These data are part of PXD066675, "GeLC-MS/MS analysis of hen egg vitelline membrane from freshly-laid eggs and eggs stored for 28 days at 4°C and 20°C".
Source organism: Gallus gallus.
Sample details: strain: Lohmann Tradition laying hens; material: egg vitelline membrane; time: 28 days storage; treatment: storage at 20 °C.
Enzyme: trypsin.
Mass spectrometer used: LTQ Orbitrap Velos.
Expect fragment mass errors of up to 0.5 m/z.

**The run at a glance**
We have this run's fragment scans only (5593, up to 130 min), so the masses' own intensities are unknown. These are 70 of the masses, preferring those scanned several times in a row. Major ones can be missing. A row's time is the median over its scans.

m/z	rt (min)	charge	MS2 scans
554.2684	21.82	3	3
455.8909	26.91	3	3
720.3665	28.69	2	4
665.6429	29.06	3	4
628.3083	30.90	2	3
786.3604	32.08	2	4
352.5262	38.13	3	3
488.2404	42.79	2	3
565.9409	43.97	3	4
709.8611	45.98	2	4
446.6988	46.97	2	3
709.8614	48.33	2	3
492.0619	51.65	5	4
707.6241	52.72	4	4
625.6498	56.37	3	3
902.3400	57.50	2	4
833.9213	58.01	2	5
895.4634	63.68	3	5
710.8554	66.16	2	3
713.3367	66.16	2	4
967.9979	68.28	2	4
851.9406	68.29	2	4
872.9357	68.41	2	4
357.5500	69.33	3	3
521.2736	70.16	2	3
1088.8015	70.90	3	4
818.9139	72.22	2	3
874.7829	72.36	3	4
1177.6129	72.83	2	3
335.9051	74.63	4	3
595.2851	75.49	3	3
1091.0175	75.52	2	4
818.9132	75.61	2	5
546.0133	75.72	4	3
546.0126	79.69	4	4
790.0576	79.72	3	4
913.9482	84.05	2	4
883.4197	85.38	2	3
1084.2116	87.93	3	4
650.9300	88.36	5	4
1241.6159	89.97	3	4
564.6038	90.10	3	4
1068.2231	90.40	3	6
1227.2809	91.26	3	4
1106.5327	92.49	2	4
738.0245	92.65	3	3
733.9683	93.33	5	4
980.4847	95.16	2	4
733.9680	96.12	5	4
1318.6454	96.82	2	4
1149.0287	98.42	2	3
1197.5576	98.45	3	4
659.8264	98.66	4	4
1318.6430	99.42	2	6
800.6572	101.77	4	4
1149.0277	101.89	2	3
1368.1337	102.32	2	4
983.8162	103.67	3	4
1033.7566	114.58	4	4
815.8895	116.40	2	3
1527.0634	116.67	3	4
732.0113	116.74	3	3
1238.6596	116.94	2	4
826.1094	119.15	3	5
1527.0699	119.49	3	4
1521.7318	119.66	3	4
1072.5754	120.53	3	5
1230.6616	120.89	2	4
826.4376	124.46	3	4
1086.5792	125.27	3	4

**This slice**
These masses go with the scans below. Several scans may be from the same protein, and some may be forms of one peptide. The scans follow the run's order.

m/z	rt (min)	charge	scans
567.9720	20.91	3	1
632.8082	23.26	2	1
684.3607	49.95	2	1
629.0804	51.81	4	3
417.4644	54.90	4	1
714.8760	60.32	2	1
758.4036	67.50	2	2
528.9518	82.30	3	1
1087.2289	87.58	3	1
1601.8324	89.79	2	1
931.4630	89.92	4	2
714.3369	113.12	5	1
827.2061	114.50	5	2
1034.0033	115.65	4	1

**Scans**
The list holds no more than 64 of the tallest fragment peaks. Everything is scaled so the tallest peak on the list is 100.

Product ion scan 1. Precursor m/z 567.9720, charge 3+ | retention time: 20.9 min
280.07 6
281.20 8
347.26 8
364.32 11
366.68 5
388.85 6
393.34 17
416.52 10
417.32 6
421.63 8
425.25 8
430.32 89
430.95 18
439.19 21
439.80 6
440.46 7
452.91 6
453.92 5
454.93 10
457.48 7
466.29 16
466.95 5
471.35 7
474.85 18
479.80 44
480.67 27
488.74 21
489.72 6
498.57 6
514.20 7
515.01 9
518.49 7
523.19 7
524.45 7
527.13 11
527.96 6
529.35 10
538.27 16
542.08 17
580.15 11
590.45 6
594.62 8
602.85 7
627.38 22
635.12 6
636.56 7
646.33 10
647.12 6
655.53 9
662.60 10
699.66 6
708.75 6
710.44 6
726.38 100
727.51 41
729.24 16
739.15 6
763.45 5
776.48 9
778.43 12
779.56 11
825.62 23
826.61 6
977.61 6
First choice: VRHPATNTVVEDHVK (confidence 99%)
Peak labels: b5++ (281.20); b7++ (388.85); b3 (393.34); b8-H2O++ (430.32); b8++ (439.19); b9-H2O++ (479.80); b9++ (488.74); b10++ (538.27); b11++ (602.85); y5 (627.38); y12++ (655.53); b6 (662.60); y6 (726.38); y6 isotope (727.51); b13++ (729.24); b7 (776.48); b14++ (778.43); y7 (825.62); y7 isotope (826.61)

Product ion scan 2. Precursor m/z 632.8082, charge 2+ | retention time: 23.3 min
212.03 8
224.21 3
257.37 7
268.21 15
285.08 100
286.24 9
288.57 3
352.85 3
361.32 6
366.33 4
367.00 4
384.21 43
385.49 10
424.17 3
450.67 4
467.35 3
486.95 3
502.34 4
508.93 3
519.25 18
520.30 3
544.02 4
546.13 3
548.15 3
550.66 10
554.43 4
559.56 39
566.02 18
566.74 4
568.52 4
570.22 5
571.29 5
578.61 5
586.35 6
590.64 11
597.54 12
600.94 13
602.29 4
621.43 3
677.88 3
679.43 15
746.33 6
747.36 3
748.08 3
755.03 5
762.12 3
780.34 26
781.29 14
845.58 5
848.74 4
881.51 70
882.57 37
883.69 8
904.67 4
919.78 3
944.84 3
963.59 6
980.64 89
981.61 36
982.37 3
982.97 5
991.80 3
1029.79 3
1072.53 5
First choice: FHVTTC[Carbamidomethyl]GTSVR (confidence 99%)
Peak labels: b2 (285.08); y3 (361.32); b3-H2O (366.33); b3 (384.21); b4-H2O (467.35); y5-NH3 (502.34); y5 (519.25); y5 isotope (520.30); y10++ (559.56); b5 (586.35); y6 (679.43); b6 (746.33); b6 isotope (747.36); y7 (780.34); y7 isotope (781.29); y8 (881.51); y8 isotope (882.57); y9 (980.64); y9 isotope (981.61); b10-H2O (1072.53)

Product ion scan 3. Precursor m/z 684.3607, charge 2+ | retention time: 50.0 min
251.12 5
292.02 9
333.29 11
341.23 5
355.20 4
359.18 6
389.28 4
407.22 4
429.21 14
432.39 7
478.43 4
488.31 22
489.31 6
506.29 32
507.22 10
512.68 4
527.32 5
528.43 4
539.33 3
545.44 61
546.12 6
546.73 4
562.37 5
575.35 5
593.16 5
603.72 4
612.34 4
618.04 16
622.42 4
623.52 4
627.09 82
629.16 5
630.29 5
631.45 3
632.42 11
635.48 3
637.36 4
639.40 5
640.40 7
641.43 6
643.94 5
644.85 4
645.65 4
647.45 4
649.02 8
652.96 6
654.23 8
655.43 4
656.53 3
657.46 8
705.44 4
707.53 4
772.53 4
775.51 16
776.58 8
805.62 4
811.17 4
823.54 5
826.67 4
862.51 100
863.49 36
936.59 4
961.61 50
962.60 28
First choice: DYKVSTELVTGR (confidence 99%)
Peak labels: a2 (251.12); y3 (333.29); b3-H2O (389.28); b3 (407.22); y4 (432.39); a4 (478.43); b4-H2O (488.31); b4 (506.29); b4 isotope (507.22); y5 (545.44); b5-H2O (575.35); y11-H2O++ (618.04); y11++ (627.09); y6-NH3 (657.46); y7 (775.51); y7 isotope (776.58); b7 (823.54); y8 (862.51); y8 isotope (863.49); b8 (936.59); y9 (961.61); y9 isotope (962.60)

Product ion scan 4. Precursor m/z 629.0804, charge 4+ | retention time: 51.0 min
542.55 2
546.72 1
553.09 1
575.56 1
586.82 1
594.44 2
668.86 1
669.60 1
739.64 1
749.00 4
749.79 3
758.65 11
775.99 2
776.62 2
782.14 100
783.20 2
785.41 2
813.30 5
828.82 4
First choice: AVAGSHPVAVQC[Carbamidomethyl]QE[Carbamidomethyl]AQLVVTVHR (confidence 20%) or AVAGSHPVAVQC[Carbamidomethyl]QEAQLVVTVH[Carbamidomethyl]R (confidence 10%) or AVAGSH[Carbamidomethyl]PVAVQC[Carbamidomethyl]QEAQLVVTVHR (confidence 5%)
Peak labels for the first candidate: y13+++ (542.55); y12++ (749.00); b15++ or y21+++ (782.14)

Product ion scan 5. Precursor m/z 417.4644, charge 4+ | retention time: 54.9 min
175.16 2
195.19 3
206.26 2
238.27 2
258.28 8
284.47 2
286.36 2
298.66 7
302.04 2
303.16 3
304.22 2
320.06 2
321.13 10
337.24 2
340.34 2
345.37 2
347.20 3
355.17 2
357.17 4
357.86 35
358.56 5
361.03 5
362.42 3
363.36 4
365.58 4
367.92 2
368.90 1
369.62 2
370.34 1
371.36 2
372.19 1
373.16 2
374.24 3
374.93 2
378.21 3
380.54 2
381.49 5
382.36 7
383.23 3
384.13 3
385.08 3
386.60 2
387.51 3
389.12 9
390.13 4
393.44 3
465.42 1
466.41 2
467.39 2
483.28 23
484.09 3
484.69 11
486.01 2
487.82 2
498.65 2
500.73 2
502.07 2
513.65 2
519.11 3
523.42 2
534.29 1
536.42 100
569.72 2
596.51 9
First choice: TNPAVIPIEC[Carbamidomethyl]HYPR (confidence 95%)
Peak labels: y8+++ (357.86); b4 (384.13); b5 (483.28); b5 isotope (484.09); y12+++ (484.69); y8++ (536.42); b6 (596.51)

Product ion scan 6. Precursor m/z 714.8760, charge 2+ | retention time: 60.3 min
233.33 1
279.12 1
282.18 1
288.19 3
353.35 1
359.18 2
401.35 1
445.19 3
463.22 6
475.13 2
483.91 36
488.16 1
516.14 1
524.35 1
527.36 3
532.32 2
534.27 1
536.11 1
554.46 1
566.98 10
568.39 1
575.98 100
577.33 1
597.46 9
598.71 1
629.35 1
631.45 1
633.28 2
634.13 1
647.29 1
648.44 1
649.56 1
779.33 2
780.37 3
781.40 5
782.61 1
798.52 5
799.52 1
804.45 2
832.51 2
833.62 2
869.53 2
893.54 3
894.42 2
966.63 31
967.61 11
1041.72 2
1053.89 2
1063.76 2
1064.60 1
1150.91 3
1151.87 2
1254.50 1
First choice: YDPSPASNPVIIR (confidence 99%)
Peak labels: y2 (288.19); b4-H2O (445.19); b4 (463.22); y9++ (483.91); y10++ (527.36); y11-H2O++ (566.98); y11++ (575.98); y5 (597.46); y7-H2O (780.37); y7-NH3 (781.40); y7 (798.52); y7 isotope (799.52); y8 (869.53); y9 (966.63); y9 isotope (967.61)

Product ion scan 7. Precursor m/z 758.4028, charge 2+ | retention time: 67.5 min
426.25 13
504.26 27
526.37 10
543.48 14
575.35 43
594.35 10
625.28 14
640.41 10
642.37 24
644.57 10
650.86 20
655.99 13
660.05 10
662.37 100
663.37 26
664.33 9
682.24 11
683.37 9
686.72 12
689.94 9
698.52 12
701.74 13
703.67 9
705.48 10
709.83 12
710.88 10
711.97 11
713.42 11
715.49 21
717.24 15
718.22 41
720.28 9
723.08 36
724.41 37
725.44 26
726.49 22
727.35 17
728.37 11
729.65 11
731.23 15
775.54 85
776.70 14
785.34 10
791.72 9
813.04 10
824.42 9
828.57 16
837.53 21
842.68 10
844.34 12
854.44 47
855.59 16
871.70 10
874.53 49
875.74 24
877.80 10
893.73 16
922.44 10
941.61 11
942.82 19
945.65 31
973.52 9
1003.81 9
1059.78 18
First choice: VVEENAVLSADTLR (confidence 99%)
Peak labels: y4 (504.26); y5 (575.35); b6-NH3 (625.28); b6 (642.37); y6 (662.37); y6 isotope (663.37); b7-NH3 (724.41); y7 (775.54); y7 isotope (776.70); b8-NH3 (837.53); b8 (854.44); b8 isotope (855.59); y8 (874.53); b9 (941.61); y9 (945.65); y10 (1059.78)

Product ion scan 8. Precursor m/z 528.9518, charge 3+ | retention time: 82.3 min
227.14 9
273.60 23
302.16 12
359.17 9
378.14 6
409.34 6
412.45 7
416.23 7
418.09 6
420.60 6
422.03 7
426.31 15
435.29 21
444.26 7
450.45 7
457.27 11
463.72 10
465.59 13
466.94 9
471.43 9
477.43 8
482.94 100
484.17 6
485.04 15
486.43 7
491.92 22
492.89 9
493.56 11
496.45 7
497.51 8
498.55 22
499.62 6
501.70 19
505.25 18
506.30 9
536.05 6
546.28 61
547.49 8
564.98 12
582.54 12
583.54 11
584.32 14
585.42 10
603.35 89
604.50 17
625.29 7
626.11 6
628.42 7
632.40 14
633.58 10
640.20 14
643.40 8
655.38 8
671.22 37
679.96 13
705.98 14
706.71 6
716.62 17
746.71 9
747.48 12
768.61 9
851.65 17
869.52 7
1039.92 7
First choice: LINAAD[Carbamidomethyl]LTLGPAAC[Carbamidomethyl]K (confidence 85%)
Peak labels: b2 (227.14); y6++ (302.16); y7++ (359.17); y3 (378.14); y8++ (409.34); b4 (412.45); b8-H2O++ (426.31); b8++ (435.29); b9-H2O++ (482.94); b9++ (491.92); y5 (546.28); y6 (603.35); b13++ (640.20); b6 (655.38); y13-H2O++ or y13-NH3++ (671.22); y13++ (679.96); b7 (768.61); b8 (869.52)

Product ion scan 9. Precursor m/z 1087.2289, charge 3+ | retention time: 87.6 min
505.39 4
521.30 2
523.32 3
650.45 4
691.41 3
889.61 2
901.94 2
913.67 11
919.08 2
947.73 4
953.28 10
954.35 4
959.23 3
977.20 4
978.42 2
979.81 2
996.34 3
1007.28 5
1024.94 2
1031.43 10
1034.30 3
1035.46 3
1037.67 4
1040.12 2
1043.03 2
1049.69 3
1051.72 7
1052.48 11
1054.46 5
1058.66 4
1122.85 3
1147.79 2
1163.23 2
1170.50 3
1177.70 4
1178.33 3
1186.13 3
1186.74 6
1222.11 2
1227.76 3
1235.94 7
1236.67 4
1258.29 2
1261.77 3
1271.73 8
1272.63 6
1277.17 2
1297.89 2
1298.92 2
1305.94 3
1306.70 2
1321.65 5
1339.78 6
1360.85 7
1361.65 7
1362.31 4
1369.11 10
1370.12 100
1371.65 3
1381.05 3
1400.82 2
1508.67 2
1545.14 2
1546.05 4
First choice: AVAGSHPVAVQC[Carbamidomethyl]QEAQLVVTVHRD[Carbamidomethyl]LFGTGR (confidence 15%) or AVAGSHPVAVQC[Carbamidomethyl]QEAQLVVTVH[Carbamidomethyl]RDLFGTGR (confidence 15%) or AVAGSHPVAVQC[Carbamidomethyl]QE[Carbamidomethyl]AQLVVTVHRDLFGTGR (confidence 5%)
Peak labels for the first candidate: b6 (523.32); y6 (650.45); b10 (889.61); y16++ (913.67); y25-NH3+++ or y25-H2O+++ (953.28); y20++ (1186.13); b25++ (1362.31); y24++ (1369.11)

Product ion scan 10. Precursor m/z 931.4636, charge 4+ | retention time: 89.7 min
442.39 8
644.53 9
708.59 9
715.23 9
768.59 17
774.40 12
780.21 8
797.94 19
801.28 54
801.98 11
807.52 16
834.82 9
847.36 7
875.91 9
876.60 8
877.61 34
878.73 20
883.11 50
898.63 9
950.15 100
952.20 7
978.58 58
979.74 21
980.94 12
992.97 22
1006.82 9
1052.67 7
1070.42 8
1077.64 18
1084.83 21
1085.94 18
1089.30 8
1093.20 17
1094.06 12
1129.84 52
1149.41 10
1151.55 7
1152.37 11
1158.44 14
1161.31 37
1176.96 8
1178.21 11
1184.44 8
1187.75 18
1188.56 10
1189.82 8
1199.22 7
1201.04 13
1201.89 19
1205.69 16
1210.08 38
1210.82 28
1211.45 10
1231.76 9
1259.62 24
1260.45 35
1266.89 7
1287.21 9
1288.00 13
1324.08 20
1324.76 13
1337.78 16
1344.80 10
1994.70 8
First choice: HSSLNAAHNTVTFAAGLH[Carbamidomethyl]EC[Carbamidomethyl]GSVVQVTPDTLIYR (confidence 10%) or HSSLNAAH[Carbamidomethyl]NTVTFAAGLHEC[Carbamidomethyl]GSVVQVTPDTLIYR (confidence 10%) or H[Carbamidomethyl]SSLNAAHNTVTFAAGLHEC[Carbamidomethyl]GSVVQVTPDTLIYR (confidence 10%) or HSSLNAAHNTVTFAAGLHE[Carbamidomethyl]C[Carbamidomethyl]GSVVQVTPDTLIYR (confidence 5%)
Peak labels for the first candidate: b22+++ or y14++ (774.40); b8-NH3 or b23-H2O+++ (801.28); b17++ (847.36); y7 (877.61); y7 isotope (878.73); b25+++ (883.11); y8 (978.58); y8 isotope (979.74); y9 (1077.64); b22-H2O++ (1151.55); y10-H2O (1187.75); y10-H2O isotope (1188.56); b23-H2O++ (1201.04); y10 (1205.69); b23++ (1210.08); b24++ (1259.62); y23-H2O++ (1287.21); b25++ (1324.08)

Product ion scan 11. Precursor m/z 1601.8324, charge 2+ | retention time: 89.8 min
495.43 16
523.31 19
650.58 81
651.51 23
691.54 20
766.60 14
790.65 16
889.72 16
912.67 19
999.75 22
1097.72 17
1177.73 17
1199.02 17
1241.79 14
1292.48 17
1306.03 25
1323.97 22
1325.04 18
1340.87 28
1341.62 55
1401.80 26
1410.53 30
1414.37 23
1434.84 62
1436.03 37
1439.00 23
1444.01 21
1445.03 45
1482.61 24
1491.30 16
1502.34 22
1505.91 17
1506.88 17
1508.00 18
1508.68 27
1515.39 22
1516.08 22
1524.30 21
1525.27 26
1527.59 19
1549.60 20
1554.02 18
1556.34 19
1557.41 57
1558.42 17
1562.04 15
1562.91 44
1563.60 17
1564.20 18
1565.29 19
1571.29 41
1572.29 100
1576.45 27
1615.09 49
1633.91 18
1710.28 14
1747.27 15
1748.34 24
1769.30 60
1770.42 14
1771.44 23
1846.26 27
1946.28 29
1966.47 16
First choice: AVAGSHPVAVQC[Carbamidomethyl]QEAQLVVTVHRDLFGTGR (confidence 90%)
Peak labels: a6 (495.43); b6 (523.31); y6 (650.58); y6 isotope (651.51); a8 (691.54); b9 (790.65); b10 (889.72); b11-H2O (999.75); b12 (1177.73); y23++ (1292.48); b13 (1306.03); y24++ or y12-NH3 (1340.87); b14 (1434.84); b14 isotope (1436.03); y13-H2O (1439.00); b15 (1505.91); b15 isotope (1506.88); b16 (1633.91); b17 (1747.27); y16 (1769.30); y16 isotope (1770.42); b18 (1846.26)

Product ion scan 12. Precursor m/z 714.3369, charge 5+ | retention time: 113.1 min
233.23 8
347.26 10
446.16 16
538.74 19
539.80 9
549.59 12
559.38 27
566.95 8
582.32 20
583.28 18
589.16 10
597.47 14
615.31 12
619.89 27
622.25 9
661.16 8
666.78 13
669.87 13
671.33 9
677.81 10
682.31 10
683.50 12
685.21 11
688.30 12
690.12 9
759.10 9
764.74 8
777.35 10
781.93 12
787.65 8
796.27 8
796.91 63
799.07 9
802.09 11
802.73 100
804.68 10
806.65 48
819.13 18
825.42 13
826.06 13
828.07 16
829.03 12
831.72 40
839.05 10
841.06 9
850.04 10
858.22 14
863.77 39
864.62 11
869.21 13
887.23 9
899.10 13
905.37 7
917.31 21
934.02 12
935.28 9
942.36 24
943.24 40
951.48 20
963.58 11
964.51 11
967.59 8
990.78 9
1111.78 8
First choice: LFVDSC[Carbamidomethyl]VAALSPDGDSSPHYAIIDFNGC[Carbamidomethyl]LVDGR (confidence 90%)
Peak labels: a2 (233.23); y3 (347.26); y4 (446.16); y5 (559.38); y22+++ (802.73); y23+++ (831.72); b9 (963.58); y17++ (967.59)

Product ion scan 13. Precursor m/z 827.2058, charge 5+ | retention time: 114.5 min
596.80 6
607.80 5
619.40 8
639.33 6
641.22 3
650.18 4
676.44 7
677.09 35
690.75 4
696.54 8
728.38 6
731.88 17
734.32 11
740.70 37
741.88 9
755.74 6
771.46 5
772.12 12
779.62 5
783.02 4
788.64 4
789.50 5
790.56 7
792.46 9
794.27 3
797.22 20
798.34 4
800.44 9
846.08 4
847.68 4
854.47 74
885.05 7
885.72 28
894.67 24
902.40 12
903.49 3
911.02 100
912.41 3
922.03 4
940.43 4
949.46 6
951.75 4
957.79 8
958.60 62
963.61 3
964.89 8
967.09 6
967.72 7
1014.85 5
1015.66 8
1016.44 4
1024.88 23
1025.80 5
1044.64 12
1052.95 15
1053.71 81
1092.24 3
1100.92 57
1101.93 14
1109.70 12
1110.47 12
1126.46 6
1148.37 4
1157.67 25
First choice: LM[Oxidation]SDDWSTERPFTGFQLGDILNIQAEVSTENHVPLR (confidence 90%)
Peak labels: b10++ (619.40); y14++ (797.22); y18-H2O++ (1015.66); y18++ (1024.88); y19++ (1052.95); b19++ (1100.92); y20++ (1109.70)

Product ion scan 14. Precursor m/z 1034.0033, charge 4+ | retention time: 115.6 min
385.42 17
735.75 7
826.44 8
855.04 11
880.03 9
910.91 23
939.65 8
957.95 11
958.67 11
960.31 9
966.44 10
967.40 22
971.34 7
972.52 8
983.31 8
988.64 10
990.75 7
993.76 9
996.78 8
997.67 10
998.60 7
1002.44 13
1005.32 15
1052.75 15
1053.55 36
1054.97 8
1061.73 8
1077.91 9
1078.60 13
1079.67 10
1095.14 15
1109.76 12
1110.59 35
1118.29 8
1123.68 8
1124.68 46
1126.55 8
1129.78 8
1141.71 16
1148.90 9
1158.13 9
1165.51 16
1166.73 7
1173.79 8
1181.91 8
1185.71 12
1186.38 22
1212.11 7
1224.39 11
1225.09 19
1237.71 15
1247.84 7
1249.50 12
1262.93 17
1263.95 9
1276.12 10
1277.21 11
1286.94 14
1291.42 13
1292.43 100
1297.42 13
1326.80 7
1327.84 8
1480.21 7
First choice: LM[Oxidation]SDDWSTERPFTGFQLGDILN[Deamidated]IQAEVSTENHVPLR (confidence 65%) or LM[Oxidation]SDDWSTERPFTGFQLGDILNIQ[Deamidated]AEVSTENHVPLR (confidence 20%) or LM[Oxidation]SDDWSTERPFTGFQLGDILNIQAEVSTEN[Deamidated]HVPLR (confidence 10%)
Peak labels for the first candidate: y3 (385.42); y6 (735.75); y26+++ (966.44); y9 (1052.75); y19++ (1053.55); y29+++ (1095.14); y31+++ (1186.38); b10 (1237.71); y22++ (1247.84); y23++ (1276.12); y24++ (1326.80); b23++ (1327.84)

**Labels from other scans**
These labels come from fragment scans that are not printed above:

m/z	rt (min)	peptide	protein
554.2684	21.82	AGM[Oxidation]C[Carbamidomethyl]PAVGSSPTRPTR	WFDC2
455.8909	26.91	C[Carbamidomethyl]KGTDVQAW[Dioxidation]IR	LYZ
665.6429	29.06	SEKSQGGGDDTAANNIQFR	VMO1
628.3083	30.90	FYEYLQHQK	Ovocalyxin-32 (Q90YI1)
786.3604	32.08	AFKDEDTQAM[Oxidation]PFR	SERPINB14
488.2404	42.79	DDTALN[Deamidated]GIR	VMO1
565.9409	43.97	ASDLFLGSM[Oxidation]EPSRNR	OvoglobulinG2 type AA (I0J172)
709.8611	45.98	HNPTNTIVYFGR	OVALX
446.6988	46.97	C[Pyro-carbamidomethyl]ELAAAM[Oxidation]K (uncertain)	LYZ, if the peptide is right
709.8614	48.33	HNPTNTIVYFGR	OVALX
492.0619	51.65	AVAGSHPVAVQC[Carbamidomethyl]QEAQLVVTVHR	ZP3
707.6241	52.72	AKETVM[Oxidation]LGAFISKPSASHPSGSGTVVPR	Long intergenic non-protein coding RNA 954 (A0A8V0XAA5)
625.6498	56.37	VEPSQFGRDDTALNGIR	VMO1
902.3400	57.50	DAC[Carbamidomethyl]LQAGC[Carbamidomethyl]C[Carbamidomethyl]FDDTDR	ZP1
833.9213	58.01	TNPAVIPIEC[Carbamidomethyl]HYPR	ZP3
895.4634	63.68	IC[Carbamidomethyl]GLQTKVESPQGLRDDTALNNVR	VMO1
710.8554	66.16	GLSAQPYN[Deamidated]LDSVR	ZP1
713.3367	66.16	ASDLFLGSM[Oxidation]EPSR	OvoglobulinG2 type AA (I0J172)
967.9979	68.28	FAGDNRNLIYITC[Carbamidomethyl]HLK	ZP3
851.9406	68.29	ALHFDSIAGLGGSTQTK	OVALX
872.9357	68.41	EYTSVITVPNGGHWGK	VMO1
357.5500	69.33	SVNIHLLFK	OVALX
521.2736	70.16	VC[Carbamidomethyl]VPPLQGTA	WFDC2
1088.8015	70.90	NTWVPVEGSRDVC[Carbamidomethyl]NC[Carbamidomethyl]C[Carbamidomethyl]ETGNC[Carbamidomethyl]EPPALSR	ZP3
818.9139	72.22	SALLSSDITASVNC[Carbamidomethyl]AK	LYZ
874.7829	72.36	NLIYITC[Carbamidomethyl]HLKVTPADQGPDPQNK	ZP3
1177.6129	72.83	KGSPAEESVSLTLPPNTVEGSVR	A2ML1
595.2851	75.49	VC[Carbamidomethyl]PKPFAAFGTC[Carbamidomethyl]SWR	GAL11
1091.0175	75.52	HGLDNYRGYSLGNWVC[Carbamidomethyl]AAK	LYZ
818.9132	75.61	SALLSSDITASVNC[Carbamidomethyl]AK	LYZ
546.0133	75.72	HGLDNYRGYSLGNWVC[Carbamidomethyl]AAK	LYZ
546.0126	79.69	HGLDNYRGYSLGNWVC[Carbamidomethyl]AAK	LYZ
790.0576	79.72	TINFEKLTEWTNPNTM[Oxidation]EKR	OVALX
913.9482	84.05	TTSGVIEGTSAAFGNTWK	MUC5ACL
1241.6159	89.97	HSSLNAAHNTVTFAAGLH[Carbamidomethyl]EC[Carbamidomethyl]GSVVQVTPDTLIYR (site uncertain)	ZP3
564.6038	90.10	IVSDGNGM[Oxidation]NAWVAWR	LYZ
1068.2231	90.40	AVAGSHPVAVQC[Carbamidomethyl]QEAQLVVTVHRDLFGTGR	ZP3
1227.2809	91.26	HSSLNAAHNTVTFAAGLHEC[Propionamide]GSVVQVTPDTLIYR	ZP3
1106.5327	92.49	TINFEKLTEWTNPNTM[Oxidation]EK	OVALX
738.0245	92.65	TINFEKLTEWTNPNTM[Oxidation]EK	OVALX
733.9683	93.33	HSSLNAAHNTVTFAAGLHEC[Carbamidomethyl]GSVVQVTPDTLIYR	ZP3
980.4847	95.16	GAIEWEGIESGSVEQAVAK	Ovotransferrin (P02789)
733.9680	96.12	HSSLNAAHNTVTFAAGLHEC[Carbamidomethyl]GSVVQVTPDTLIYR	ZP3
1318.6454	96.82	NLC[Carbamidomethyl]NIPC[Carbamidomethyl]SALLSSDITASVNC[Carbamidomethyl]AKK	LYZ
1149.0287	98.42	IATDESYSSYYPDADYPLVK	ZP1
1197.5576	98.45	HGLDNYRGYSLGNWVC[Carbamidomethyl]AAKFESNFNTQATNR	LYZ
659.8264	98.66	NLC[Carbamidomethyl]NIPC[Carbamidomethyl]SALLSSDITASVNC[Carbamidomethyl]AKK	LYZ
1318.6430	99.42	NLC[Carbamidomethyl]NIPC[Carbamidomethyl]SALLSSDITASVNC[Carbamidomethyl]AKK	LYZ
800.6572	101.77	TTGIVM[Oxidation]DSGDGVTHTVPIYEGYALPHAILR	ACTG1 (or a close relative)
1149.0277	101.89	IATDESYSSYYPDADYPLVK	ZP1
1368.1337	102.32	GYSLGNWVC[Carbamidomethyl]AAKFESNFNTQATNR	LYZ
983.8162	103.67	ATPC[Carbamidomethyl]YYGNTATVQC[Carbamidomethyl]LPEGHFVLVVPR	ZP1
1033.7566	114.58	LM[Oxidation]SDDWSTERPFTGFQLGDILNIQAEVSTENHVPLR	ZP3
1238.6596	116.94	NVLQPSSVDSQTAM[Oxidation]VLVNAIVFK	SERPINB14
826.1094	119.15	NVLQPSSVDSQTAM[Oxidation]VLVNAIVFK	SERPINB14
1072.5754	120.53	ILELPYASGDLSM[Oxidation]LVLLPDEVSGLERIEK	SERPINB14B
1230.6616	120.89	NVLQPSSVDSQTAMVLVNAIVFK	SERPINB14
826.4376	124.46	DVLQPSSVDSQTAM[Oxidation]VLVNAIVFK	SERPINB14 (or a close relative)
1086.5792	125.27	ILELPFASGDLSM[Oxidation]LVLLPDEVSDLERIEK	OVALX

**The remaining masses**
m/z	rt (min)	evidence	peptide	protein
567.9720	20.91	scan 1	VRHPATNTVVEDHVK	Ig-like domain-containing protein (A0A8V0XLK0)
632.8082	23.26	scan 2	FHVTTC[Carbamidomethyl]GTSVR	Long intergenic non-protein coding RNA 954 (A0A8V0XAA5)
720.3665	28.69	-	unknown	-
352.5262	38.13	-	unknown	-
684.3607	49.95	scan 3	DYKVSTELVTGR	VTG2
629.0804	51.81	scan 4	AVAGSHPVAVQC[Carbamidomethyl]QE[Carbamidomethyl]AQLVVTVHR (only a guess)	ZP3, if the peptide is right
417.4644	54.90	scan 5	TNPAVIPIEC[Carbamidomethyl]HYPR	ZP3
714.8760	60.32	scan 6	YDPSPASNPVIIR	ZP3
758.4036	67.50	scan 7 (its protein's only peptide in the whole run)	VVEENAVLSADTLR	TTYH3 (rests on one peptide)
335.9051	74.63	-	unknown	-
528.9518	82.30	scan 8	LINAAD[Carbamidomethyl]LTLGPAAC[Carbamidomethyl]K	ZP3
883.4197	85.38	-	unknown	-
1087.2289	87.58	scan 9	AVAGSHPVAVQC[Carbamidomethyl]QEAQLVVTVHRD[Carbamidomethyl]LFGTGR (only a guess)	ZP3, if the peptide is right
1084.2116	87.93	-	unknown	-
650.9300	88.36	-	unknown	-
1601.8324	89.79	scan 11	AVAGSHPVAVQC[Carbamidomethyl]QEAQLVVTVHRDLFGTGR	ZP3
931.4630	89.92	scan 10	HSSLNAAHNTVTFAAGLH[Carbamidomethyl]EC[Carbamidomethyl]GSVVQVTPDTLIYR (only a guess)	ZP3, if the peptide is right
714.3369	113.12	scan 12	LFVDSC[Carbamidomethyl]VAALSPDGDSSPHYAIIDFNGC[Carbamidomethyl]LVDGR	ZP3
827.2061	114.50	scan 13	LM[Oxidation]SDDWSTERPFTGFQLGDILNIQAEVSTENHVPLR	ZP3
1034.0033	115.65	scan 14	LM[Oxidation]SDDWSTERPFTGFQLGDILN[Deamidated]IQAEVSTENHVPLR (site uncertain)	ZP3
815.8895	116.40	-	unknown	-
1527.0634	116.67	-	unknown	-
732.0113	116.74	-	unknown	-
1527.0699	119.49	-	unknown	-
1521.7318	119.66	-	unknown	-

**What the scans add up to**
- Scans 5, 6, 8, 11, 12, 13 and 14: 6 peptides of Zona pellucida sperm-binding protein 3 (ZP3, P79762). These scans cover residues 47-91, 130-156 and 188-256 of its 437 residues. Scans 4, 9 and 10 may belong here too.